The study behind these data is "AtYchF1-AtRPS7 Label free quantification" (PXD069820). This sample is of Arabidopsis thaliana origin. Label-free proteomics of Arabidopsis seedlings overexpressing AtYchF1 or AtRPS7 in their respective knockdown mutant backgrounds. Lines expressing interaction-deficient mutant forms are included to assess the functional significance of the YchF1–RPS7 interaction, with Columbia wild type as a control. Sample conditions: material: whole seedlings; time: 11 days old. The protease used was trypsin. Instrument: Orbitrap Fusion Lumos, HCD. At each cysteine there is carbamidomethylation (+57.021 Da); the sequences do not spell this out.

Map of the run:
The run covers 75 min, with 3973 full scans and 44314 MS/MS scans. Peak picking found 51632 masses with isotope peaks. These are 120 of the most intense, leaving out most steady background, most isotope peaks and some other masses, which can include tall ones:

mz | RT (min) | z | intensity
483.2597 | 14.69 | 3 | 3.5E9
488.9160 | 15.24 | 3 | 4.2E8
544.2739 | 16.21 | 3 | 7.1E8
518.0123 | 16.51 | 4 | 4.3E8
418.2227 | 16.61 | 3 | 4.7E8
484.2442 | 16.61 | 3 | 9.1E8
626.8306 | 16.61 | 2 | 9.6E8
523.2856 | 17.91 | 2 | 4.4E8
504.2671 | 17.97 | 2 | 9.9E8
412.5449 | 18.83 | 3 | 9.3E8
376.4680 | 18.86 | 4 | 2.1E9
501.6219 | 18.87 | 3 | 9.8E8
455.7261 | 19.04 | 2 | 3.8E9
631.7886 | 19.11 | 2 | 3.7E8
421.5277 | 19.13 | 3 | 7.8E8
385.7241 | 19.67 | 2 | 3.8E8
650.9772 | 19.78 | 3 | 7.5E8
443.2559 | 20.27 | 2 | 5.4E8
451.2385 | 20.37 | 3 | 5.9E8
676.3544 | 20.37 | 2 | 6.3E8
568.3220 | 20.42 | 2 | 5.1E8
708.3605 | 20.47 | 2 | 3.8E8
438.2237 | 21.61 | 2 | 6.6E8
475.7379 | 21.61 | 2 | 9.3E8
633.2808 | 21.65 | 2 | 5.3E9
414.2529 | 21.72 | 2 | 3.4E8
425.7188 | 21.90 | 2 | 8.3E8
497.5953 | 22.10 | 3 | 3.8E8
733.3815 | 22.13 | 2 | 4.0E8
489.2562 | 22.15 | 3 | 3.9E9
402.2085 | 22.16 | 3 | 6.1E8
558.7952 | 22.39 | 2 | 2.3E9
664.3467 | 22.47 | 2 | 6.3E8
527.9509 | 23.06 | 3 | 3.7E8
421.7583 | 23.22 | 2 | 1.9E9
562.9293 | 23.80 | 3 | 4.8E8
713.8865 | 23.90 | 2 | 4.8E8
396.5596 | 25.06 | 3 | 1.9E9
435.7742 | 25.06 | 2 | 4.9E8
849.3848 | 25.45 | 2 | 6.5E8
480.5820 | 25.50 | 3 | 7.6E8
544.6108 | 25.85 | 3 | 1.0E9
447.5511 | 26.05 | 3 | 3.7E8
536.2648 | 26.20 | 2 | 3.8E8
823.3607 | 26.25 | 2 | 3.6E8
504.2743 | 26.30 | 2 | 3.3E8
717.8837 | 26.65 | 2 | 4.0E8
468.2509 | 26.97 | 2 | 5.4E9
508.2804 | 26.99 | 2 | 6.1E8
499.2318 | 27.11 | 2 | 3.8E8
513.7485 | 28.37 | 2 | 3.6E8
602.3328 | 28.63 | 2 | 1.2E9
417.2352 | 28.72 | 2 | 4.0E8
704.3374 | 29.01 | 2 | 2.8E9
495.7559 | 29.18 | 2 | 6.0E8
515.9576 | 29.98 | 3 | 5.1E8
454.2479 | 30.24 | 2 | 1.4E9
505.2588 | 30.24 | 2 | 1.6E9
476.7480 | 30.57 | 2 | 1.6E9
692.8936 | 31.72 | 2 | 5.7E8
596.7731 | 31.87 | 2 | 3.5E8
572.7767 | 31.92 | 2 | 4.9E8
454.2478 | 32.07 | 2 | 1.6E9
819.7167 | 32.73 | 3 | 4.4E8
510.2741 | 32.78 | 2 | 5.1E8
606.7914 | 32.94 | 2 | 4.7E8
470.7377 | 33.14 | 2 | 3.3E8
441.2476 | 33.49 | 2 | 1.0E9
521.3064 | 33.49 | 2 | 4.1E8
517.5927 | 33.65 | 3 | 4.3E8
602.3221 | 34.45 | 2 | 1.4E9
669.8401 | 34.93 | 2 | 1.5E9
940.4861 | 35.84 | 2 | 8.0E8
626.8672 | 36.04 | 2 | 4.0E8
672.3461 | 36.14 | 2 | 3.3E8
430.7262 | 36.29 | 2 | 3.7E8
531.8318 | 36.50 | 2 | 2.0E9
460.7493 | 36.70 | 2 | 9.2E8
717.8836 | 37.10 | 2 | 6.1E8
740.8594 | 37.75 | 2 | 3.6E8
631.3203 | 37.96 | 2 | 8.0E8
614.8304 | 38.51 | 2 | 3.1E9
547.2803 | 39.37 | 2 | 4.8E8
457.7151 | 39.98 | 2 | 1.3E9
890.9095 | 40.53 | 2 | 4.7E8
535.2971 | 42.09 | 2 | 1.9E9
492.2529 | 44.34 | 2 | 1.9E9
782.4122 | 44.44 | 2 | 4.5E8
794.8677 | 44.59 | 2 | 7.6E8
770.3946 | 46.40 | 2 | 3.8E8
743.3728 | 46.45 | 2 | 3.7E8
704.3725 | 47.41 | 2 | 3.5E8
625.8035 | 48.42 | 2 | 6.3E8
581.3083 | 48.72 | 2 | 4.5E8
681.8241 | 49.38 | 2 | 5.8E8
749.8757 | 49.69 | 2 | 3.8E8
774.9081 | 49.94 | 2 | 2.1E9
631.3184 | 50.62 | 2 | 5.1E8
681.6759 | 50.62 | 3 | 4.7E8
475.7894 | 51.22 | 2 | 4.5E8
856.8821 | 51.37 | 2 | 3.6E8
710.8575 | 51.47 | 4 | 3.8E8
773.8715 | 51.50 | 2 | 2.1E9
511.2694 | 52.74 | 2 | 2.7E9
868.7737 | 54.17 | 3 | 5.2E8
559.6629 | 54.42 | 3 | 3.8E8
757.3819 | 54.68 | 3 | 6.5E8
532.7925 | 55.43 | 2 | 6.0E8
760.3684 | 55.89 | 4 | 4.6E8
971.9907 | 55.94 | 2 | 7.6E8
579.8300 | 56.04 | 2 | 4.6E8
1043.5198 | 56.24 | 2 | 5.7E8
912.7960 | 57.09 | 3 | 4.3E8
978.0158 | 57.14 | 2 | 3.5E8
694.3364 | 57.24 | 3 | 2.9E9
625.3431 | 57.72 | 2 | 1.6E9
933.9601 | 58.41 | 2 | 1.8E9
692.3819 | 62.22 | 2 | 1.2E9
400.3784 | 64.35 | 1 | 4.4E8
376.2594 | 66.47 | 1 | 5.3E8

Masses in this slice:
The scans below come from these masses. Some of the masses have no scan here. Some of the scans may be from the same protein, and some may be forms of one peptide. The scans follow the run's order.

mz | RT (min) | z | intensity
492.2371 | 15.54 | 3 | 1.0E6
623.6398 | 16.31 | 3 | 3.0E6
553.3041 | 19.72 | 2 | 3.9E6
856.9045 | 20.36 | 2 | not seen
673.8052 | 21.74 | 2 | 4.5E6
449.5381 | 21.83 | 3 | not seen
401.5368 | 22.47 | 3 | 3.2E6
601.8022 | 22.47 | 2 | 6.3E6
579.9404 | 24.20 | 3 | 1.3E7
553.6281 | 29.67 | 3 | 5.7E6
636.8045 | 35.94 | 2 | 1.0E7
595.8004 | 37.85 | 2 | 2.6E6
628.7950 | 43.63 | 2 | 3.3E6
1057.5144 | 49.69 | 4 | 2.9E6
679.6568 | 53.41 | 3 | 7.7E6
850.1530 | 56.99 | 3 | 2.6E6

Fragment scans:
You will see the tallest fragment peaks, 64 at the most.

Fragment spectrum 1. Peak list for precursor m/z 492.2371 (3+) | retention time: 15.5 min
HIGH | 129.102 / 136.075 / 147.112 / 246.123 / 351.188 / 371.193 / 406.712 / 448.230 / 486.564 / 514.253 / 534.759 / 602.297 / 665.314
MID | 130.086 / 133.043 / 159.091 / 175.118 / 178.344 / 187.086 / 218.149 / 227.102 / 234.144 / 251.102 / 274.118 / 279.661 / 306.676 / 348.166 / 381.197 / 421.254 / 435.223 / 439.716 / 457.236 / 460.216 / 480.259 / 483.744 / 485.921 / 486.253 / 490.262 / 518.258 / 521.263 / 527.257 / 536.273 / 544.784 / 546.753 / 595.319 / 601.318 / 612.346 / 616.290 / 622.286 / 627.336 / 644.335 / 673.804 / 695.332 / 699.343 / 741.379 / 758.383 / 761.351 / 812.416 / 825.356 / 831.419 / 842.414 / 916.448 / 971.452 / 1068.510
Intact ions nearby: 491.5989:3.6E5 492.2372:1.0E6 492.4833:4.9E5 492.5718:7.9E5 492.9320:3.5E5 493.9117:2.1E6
Best hit: KDYPENFRYDK
Confidence: 0.99
Assignments: y1-H2O+ at 129.102 | y1-NH3+ at 130.086 | imm Y at 136.075 | y1+ at 147.112 | b2-NH3+ at 227.102 | precursor-NH3+++ at 486.564 | y8++ at 534.759 | y9++ at 616.290 | y10++ at 673.804 | y6+ at 842.414 | y7+ at 971.452 | y8+ at 1068.510

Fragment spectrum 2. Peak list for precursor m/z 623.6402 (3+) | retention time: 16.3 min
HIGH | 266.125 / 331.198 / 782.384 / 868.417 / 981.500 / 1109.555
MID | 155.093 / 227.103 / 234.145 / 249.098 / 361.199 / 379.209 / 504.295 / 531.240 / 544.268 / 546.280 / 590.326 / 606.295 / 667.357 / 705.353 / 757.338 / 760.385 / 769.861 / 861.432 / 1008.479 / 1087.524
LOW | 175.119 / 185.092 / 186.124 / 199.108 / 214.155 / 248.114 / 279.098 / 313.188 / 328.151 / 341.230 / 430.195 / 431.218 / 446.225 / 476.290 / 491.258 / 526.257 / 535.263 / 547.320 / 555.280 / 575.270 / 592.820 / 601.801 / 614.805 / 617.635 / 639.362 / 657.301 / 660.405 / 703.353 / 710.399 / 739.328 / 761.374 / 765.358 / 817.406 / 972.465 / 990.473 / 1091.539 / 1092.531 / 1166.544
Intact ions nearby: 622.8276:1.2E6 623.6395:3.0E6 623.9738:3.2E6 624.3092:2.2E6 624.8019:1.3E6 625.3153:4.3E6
Best hit: RAIYYDPETGKEDPSK
Confidence: 0.99
Assignments: internal PS at 185.092 | internal GK at 186.124 | internal PE-CO at 199.108 | internal PE at 227.103 | y2+ at 234.145 | internal YD at 279.098 | y3-H2O+ at 313.188 | internal PET at 328.151 | y3+ at 331.198 | b3+ at 341.230 | internal GKED at 430.195 | y8++ at 431.218 | y4+ at 446.225 | b4+ at 504.295 | y10-H2O++ at 535.263 | y10++ at 544.268 | y5+ at 575.270 | precursor-H2O+++ at 617.635 | a5+ at 639.362 | b5+ at 667.357 | y7+ at 760.385 | b6-NH3+ at 765.358 | b13++ at 769.861 | b6+ at 782.384 | y8+ at 861.432 | y9-H2O+ at 972.465 | y9+ at 990.473 | b8+ at 1008.479 | y10+ at 1087.524 | b10+ at 1166.544
Likely also present: HQIYDVTQSR [z=2] - y1+ at 175.119 | b2+ at 266.125 | b3+ at 379.209 | y4+ at 491.258 | y5+ at 590.326 | b5+ at 657.301 | y6+ at 705.353 | y7+ at 868.417 | y8+ at 981.500 | y9+ at 1109.555

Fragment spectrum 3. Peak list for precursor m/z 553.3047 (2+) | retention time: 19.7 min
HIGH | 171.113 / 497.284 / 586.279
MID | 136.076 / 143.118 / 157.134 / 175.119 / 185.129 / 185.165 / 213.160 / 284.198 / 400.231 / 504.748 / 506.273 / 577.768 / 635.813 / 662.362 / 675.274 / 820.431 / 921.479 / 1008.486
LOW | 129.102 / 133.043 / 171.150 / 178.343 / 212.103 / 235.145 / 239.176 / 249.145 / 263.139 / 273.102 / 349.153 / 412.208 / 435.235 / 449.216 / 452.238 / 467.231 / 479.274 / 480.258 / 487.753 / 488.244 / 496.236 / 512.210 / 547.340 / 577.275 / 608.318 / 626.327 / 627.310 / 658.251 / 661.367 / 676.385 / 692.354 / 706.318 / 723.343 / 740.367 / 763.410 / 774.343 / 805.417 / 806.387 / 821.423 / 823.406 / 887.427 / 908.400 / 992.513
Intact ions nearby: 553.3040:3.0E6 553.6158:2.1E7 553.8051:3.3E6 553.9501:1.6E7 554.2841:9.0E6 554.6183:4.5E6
Best hit: IATGTGVAPYR
Confidence: 0.99
Assignments: imm Y at 136.076 | a2+ at 157.134 | y1+ at 175.119 | b2+ at 185.129 | y3+ at 435.235 | y9-H2O++ at 452.238 | y10-H2O++ at 487.753 | y10-NH3++ at 488.244 | y4+ at 506.273 | y6+ at 662.362 | y7+ at 763.410 | y8+ at 820.431 | y9+ at 921.479 | y10+ at 992.513

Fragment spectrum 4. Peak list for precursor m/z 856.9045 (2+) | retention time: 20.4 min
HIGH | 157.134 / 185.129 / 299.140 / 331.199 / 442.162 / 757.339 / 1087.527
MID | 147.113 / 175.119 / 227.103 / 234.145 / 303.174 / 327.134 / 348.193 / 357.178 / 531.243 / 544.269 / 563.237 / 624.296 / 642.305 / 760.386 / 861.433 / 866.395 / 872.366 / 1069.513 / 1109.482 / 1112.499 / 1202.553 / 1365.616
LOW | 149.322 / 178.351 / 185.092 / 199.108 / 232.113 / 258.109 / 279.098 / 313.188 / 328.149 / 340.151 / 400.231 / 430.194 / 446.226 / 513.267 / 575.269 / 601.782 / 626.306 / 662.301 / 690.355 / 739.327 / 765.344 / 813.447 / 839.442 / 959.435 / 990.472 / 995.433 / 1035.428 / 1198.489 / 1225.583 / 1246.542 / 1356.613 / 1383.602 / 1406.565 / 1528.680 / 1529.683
Relative to scan 2, this peptide measures about 156.10 Da lighter. Shared peaks include that scan's y3+, y4+, y5+, y7+, y8+, y9+, y10+ and y10++. Moved by the same mass: scan 2's b3+ to 185.129 (b2+ here), b4+ to 348.193 (b3+ here).
Best hit: AIYYDPETGKEDPSK
Confidence: 0.99
Assignments: y1+ at 147.113 | a2+ at 157.134 | internal PS at 185.092 | b2+ at 185.129 | internal PE-CO at 199.108 | internal PE at 227.103 | y2+ at 234.145 | internal YD at 279.098 | internal YY-CO at 299.140 | y3-H2O+ at 313.188 | internal YY at 327.134 | internal PET at 328.149 | y3+ at 331.199 | b3+ at 348.193 | internal GKED at 430.194 | internal YYD at 442.162 | y4+ at 446.226 | internal PETGK at 513.267 | y10++ at 544.269 | y5+ at 575.269 | y11++ at 601.782 | y7+ at 760.386 | y8+ at 861.433 | y9+ at 990.472 | y10-H2O+ at 1069.513 | y10+ at 1087.527 | y11+ at 1202.553 | y12+ at 1365.616 | y13+ at 1528.680 | y13+ isotope at 1529.683

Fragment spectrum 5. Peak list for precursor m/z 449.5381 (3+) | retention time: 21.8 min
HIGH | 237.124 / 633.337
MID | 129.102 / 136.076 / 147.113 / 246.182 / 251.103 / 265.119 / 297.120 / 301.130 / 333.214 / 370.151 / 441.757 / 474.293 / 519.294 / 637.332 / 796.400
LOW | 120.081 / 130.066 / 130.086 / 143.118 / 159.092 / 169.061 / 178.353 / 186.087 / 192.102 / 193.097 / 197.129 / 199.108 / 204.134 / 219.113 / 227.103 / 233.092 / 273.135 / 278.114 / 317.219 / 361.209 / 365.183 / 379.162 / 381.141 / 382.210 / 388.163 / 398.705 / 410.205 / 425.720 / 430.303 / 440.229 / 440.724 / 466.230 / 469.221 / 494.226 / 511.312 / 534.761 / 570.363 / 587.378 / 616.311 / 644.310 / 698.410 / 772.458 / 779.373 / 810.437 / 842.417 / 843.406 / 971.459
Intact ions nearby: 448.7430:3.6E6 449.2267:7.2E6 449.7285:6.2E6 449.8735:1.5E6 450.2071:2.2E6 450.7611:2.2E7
Against scan 1, this peptide measures about 128.10 Da lighter. Recurring here: scan 1's y1+, y6+, y7+ and y8++.
Best hit: DYPENFRYDK
Confidence: 0.90
Assignments: imm F at 120.081 | y1-H2O+ at 129.102 | y1-NH3+ at 130.086 | imm Y at 136.076 | y1+ at 147.113 | a2+ at 251.103 | y8++ at 534.761 | y6+ at 842.417 | y7+ at 971.459
Likely also present: TYNWSVK [z=2] - y2+ at 246.182 | b2+ at 265.119 | y3+ at 333.214 | b3+ at 379.162 | y4+ at 519.294 | y5+ at 633.337 | y6+ at 796.400

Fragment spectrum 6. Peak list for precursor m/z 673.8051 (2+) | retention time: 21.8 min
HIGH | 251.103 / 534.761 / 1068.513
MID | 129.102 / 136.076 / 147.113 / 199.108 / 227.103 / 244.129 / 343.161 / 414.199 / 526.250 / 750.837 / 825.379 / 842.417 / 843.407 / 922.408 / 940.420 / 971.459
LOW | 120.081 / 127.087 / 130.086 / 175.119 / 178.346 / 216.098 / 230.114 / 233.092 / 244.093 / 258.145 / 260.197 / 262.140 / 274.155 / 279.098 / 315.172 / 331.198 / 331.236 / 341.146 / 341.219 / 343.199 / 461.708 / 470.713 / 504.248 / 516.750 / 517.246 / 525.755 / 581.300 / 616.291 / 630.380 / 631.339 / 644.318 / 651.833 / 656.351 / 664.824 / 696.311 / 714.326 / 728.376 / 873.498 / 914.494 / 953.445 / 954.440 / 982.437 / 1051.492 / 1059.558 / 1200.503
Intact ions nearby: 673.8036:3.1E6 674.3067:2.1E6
The same neutral mass as scan 5, at another charge and at about the same time. The peaks in common include scan 5's y1+, y6+, y7+ and y8++.
Best hit: DYPENFRYDK
Confidence: 0.99
Assignments: imm F at 120.081 | y1-H2O+ at 129.102 | y1-NH3+ at 130.086 | imm Y at 136.076 | y1+ at 147.113 | internal PE-CO at 199.108 | internal EN-CO at 216.098 | internal PE at 227.103 | internal EN at 244.093 | y2-H2O+ at 244.129 | a2+ at 251.103 | y2+ at 262.140 | b2+ at 279.098 | internal PEN at 341.146 | b7++ at 461.708 | y8-H2O++ at 525.755 | y8-NH3++ at 526.250 | y8++ at 534.761 | y4+ at 581.300 | y9++ at 616.291 | internal PENFR at 644.318 | y5+ at 728.376 | y6+ at 842.417 | b7+ at 922.408 | y7-H2O+ at 953.445 | y7-NH3+ at 954.440 | y7+ at 971.459 | y8-NH3+ at 1051.492 | y8+ at 1068.513 | b9+ at 1200.503

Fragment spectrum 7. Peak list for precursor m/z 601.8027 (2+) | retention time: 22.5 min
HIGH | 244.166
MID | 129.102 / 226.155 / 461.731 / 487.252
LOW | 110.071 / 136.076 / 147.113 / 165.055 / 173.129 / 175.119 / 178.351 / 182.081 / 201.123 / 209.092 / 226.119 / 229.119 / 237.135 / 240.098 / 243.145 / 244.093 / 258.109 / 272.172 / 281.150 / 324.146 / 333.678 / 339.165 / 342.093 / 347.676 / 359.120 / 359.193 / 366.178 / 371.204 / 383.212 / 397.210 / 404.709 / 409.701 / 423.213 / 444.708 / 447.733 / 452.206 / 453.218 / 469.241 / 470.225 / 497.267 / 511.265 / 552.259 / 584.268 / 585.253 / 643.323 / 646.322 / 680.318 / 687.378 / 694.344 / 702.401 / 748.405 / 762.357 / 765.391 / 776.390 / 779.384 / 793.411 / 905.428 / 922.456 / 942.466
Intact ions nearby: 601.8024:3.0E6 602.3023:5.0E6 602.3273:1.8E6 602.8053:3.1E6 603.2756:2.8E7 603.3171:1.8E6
Best hit: NKQWHVEVY
Confidence: 0.99
Assignments: imm H at 110.071 | imm Y at 136.076 | y1+ at 182.081 | b2-NH3+ at 226.119 | b2+ at 243.145 | y2+ at 281.150 | b5-NH3++ at 339.165 | b5++ at 347.676 | internal HVE at 366.178 | b3+ at 371.204 | b6++ at 397.210 | internal WHV at 423.213 | internal QWH at 452.206 | b7-NH3++ at 453.218 | b7++ at 461.731 | b8++ at 511.265 | internal WHVE at 552.259 | y5+ at 646.322 | b5+ at 694.344 | b6-NH3+ at 776.390 | b6+ at 793.411 | b7-NH3+ at 905.428 | b7+ at 922.456

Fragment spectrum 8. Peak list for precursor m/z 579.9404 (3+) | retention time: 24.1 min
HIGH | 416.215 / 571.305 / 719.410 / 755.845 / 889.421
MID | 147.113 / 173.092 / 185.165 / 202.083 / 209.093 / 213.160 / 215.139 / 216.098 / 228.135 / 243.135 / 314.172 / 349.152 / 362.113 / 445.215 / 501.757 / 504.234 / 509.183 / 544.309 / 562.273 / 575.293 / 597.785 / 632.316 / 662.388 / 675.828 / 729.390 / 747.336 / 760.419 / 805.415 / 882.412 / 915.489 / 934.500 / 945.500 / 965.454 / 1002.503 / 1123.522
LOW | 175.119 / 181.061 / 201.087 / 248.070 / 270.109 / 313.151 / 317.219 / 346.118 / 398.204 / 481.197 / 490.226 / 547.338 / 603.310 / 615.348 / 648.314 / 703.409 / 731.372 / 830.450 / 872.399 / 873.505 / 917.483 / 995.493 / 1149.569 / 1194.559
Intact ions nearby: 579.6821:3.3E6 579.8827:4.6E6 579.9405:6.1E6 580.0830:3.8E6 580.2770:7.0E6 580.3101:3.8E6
Best hit: AGVCSNFLCNAKPGDK
Confidence: 0.99
Assignments: y1+ at 147.113 | b3+ at 228.135 | internal PGD at 270.109 | internal CNA at 346.118 | internal SNF at 349.152 | internal CSN at 362.113 | y4-H2O+ at 398.204 | y4+ at 416.215 | y8++ at 445.215 | y9++ at 501.757 | y13+++ at 504.234 | internal CSNF at 509.183 | y5+ at 544.309 | y10++ at 575.293 | y6+ at 615.348 | y11++ at 632.316 | y12++ at 675.828 | y7+ at 729.390 | y13-NH3++ at 747.336 | y13++ at 755.845 | y8-NH3+ at 872.399 | y8+ at 889.421 | y9+ at 1002.503 | y10+ at 1149.569
Likely also present: SQAETGEIKGHYLNATAGTCEEMIKR [z=5] - y1+ at 175.119 | b2+ at 216.098 | y4+ at 547.338 | y7+ at 965.454 | y9+ at 1123.522 | y10+ at 1194.559

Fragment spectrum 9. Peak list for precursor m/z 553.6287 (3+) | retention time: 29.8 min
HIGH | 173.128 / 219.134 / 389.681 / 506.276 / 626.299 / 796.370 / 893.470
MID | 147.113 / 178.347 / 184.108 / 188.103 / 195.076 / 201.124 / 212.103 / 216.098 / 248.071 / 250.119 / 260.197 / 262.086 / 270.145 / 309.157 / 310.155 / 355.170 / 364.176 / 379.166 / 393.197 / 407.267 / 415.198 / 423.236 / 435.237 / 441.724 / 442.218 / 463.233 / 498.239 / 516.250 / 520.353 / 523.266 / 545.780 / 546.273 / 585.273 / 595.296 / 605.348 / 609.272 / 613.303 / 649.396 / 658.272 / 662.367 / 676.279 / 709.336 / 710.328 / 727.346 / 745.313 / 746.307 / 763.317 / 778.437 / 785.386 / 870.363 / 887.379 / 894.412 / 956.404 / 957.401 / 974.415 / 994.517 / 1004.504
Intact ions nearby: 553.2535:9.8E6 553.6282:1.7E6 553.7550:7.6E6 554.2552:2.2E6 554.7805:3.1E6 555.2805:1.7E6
Relative to scan 3, the neutral mass is about 553.27 Da heavier. The peaks in common include scan 3's y3+, y4+ and y6+.
Best hit: ATHIMIATGTGVAPYR
Confidence: 0.90
Assignments: b3+ at 310.155 | b4+ at 423.236 | y3+ at 435.237 | y4+ at 506.276 | y5+ at 605.348 | y6+ at 662.367
Likely also present: NPPPGYTCSI [z=2] - b2+ at 212.103 | y2+ at 219.134 | b3+ at 309.157 | y3+ at 379.166 | b5+ at 463.233 | b6+ at 626.299 | b7+ at 727.346 | b8+ at 887.379 | y8+ at 894.412 | b9+ at 974.415

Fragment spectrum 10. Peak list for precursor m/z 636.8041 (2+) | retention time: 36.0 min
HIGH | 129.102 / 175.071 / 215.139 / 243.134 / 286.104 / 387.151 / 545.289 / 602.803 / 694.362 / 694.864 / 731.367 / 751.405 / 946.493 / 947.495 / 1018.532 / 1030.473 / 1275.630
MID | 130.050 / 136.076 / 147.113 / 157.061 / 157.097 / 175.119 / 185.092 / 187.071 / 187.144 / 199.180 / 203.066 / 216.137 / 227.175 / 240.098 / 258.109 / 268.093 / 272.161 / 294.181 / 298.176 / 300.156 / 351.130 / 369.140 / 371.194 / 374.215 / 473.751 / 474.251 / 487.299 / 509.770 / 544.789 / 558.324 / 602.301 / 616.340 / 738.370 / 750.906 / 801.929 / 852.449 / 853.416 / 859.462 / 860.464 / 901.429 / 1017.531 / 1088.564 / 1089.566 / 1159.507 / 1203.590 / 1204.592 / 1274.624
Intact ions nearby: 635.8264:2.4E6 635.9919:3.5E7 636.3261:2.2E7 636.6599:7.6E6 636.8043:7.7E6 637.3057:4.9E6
Best hit: IEEYSDEIFK
Confidence: 0.99
Assignments: y1-H2O+ at 129.102 | imm Y at 136.076 | y1+ at 147.113 | a2+ at 215.139 | b2+ at 243.134 | y2+ at 294.181 | y6+ at 738.370 | y7+ at 901.429 | y8+ at 1030.473 | y9+ at 1159.507

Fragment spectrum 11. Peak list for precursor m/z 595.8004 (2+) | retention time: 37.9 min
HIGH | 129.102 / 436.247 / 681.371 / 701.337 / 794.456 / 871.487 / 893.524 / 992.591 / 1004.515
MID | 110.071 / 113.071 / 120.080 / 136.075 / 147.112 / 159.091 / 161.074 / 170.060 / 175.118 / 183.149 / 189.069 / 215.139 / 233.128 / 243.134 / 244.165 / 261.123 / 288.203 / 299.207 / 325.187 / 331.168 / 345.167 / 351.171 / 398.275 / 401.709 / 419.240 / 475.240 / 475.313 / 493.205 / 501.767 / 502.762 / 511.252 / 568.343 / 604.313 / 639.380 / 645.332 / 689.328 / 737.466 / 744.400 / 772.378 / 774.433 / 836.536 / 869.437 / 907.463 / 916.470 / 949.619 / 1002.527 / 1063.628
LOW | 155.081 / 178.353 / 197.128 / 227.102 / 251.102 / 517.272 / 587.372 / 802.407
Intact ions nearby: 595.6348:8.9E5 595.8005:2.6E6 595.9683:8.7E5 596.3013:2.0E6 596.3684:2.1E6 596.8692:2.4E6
Best hit: GMMPGIQDTLK
Confidence: 0.90
Assignments: y1-H2O+ at 129.102 | y1+ at 147.112 | a2+ at 161.074 | b2+ at 189.069 | y8++ at 436.247 | y9++ at 501.767 | internal PGIQD at 511.252 | y7+ at 774.433 | y8+ at 871.487 | y9+ at 1002.527
Likely also present: KAVVIYVPFR [z=2] - y1+ at 175.118 | b3+ at 299.207 | b4+ at 398.275 | y3+ at 419.240 | y5+ at 681.371 | y6+ at 794.456 | y7+ at 893.524 | y8+ at 992.591 | y9+ at 1063.628

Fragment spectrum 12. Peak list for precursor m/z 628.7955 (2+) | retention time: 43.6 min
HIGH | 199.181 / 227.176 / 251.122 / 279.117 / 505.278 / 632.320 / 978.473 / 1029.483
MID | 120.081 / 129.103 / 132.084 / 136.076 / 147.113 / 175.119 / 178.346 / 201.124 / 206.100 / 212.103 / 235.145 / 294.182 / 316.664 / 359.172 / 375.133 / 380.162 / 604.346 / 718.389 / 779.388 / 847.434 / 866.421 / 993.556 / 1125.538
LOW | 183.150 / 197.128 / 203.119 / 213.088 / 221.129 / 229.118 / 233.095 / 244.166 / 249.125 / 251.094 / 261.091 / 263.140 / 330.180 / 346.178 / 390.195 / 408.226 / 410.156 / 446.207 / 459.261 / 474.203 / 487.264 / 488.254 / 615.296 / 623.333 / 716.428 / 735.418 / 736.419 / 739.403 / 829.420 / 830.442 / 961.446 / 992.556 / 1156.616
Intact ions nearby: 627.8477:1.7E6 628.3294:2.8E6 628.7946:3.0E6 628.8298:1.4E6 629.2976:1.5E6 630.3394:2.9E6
Best hit: MFMENVPNFK
Confidence: 0.99
Assignments: imm F at 120.081 | y1-H2O+ at 129.103 | y1+ at 147.113 | internal VP at 197.128 | internal PN at 212.103 | internal ME-CO at 233.095 | a2+ at 251.122 | internal ME at 261.091 | b2+ at 279.117 | y2+ at 294.182 | internal PNF at 359.172 | internal MEN at 375.133 | y3+ at 408.226 | b3+ at 410.156 | internal MENV at 474.203 | y4-H2O+ at 487.264 | y4-NH3+ at 488.254 | y4+ at 505.278 | y5+ at 604.346 | y6+ at 718.389 | y7-H2O+ at 829.420 | y7+ at 847.434 | y8-NH3+ at 961.446 | y8+ at 978.473 | y9+ at 1125.538

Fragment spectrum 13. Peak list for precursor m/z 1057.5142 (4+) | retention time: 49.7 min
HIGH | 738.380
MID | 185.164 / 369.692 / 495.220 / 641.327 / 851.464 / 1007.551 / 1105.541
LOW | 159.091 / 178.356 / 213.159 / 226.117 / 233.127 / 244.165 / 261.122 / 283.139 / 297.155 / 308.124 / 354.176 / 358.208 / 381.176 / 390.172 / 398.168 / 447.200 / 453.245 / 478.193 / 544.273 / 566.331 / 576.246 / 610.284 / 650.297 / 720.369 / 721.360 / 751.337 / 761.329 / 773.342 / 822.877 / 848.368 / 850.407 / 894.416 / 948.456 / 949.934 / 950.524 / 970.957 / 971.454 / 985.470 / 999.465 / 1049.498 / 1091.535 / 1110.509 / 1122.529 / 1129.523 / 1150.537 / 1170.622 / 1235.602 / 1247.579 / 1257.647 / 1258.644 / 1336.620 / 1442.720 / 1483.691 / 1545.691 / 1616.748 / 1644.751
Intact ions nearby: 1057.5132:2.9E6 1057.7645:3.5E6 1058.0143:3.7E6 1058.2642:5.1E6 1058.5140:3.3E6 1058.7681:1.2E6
Best hit: IVGPQAPGETCHIVIDHDGNVPYWEGQSYGVIPPGENPK
Confidence: 0.90
Assignments: imm W at 159.091 | a2+ at 185.164 | b2+ at 213.159 | internal PQ at 226.117 | internal PY-CO at 233.127 | y2+ at 244.165 | internal PY at 261.122 | internal GPQ at 283.139 | internal PQA at 297.155 | internal SYG at 308.124 | internal GPQA at 354.176 | y3+ at 358.208 | y7++ at 369.692 | internal PPGE at 381.176 | internal PGEN at 398.168 | internal PYW at 447.200 | internal PPGEN at 495.220 | y5+ at 544.273 | b6+ at 566.331 | internal PYWE at 576.246 | y6+ at 641.327 | y7-H2O+ at 720.369 | y7-NH3+ at 721.360 | y7+ at 738.380 | internal PYWEGQ at 761.329 | y8+ at 851.464 | y9+ at 950.524 | y10+ at 1007.551 | b21++ at 1105.541 | b11+ at 1110.509 | y11+ at 1170.622 | b23++ at 1235.602 | b12+ at 1247.579 | y12+ at 1257.647 | y12+ isotope at 1258.644 | y14+ at 1442.720

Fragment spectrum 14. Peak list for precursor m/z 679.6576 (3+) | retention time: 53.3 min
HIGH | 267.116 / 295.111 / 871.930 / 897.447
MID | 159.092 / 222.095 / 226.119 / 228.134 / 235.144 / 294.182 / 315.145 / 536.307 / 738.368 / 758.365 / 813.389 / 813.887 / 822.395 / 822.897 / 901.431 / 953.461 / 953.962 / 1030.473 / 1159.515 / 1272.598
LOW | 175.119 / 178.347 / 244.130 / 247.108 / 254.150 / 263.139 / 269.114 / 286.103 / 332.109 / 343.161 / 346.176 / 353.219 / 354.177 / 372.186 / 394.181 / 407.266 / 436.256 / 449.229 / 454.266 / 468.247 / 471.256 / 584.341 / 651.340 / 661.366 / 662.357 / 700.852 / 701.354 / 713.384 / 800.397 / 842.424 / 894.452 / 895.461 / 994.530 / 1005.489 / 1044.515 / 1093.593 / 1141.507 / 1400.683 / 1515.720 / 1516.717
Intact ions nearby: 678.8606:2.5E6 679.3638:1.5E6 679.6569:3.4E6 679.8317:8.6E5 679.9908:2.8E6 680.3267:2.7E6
Relative to scan 10, the neutral mass is about 764.36 Da heavier. Recurring here: scan 10's y2+, y6+, y7+, y8+ and y9+.
Best hit: MYVQDKIEEYSDEIFK
Confidence: 0.99
Assignments: internal VQ at 228.134 | internal YV-CO at 235.144 | internal DK at 244.130 | internal YV at 263.139 | a2+ at 267.116 | y2+ at 294.182 | b2+ at 295.111 | internal SDE at 332.109 | internal VQD at 343.161 | internal QDK at 372.186 | b3+ at 394.181 | y3+ at 407.266 | internal VQDK at 471.256 | y4+ at 536.307 | y5+ at 651.340 | y11++ at 700.852 | y11++ isotope at 701.354 | y6+ at 738.368 | y12++ at 758.365 | y13-H2O++ at 813.389 | y13-NH3++ at 813.887 | y13++ at 822.395 | y13++ isotope at 822.897 | y14++ at 871.930 | y7+ at 901.431 | y15++ at 953.461 | y15++ isotope at 953.962 | y8+ at 1030.473 | y9-H2O+ at 1141.507 | y9+ at 1159.515 | y10+ at 1272.598 | y12+ at 1515.720 | y12+ isotope at 1516.717

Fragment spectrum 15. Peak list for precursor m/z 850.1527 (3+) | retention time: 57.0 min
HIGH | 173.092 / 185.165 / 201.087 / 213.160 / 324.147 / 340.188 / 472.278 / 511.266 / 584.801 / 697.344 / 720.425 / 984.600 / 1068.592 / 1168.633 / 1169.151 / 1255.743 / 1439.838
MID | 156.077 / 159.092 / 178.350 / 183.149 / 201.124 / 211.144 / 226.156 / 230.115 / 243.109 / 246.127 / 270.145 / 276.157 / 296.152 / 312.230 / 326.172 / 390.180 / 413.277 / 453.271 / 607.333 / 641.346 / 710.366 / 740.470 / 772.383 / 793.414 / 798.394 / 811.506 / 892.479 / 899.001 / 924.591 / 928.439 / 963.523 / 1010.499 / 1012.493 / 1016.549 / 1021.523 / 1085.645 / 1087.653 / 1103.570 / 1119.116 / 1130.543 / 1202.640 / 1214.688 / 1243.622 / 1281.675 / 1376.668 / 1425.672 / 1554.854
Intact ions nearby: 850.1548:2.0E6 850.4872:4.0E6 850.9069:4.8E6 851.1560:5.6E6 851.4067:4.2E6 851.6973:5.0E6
Best hit: VLVTPLELEDPKETPLNLFRPK
Confidence: 0.90
Assignments: a2+ at 185.165 | b2+ at 213.160 | y2-H2O+ at 226.156 | b3+ at 312.230 | internal PLE at 340.188 | b4+ at 413.277 | internal PLEL at 453.271 | internal PLELED at 697.344 | y12++ at 720.425 | y15++ at 899.001 | y16++ at 963.523 | y8+ at 984.600 | y18++ at 1068.592 | y9+ at 1085.645 | y19++ at 1119.116 | y10+ at 1214.688 | y12+ at 1439.838 | y13+ at 1554.854
Likely also present: RAEHIWVEFLSSLN [z=2] - b5+ at 607.333 | b6+ at 793.414 | b7+ at 892.479 | b8+ at 1021.523 | b10+ at 1281.675

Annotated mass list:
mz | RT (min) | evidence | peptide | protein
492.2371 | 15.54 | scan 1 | KDYPENFRYDK | RFNR1
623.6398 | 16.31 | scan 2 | RAIYYDPETGKEDPSK | RFNR1
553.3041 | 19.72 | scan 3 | IATGTGVAPYR | RFNR1 (or a close relative)
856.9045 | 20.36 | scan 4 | AIYYDPETGKEDPSK | RFNR1
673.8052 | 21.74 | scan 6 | DYPENFRYDK | RFNR1
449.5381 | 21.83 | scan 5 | DYPENFRYDK | RFNR1
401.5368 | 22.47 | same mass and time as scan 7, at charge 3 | NKQWHVEVY | RFNR1 (or a close relative)
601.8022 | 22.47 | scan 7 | NKQWHVEVY | RFNR1 (or a close relative)
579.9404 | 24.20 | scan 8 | AGVCSNFLCNAKPGDK | RFNR1
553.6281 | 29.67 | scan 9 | ATHIMIATGTGVAPYR | RFNR1 (or a close relative)
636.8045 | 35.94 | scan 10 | IEEYSDEIFK | RFNR1 (or a close relative)
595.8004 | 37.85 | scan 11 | GMMPGIQDTLK | RFNR1 (or a close relative)
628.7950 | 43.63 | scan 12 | MFMENVPNFK | RFNR1
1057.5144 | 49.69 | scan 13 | IVGPQAPGETCHIVIDHDGNVPYWEGQSYGVIPPGENPK | RFNR1
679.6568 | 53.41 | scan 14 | MYVQDKIEEYSDEIFK | RFNR1 (or a close relative)
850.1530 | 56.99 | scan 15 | VLVTPLELEDPKETPLNLFRPK | RFNR1

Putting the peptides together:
- Scans 1, 2, 3, 4, 5, 6, 7, 8, 9, 10, 11, 12, 13, 14 and 15: 14 peptides of Ferredoxin--NADP reductase, root isozyme 1, chloroplastic (RFNR1, Q9M0V6). These scans cover residues 72-93, 106-144, 177-208, 228-243, 249-258, 286-296, 310-325, 340-350 and 370-378 of its 378 residues. 6 of the peptides could also come from a close relative.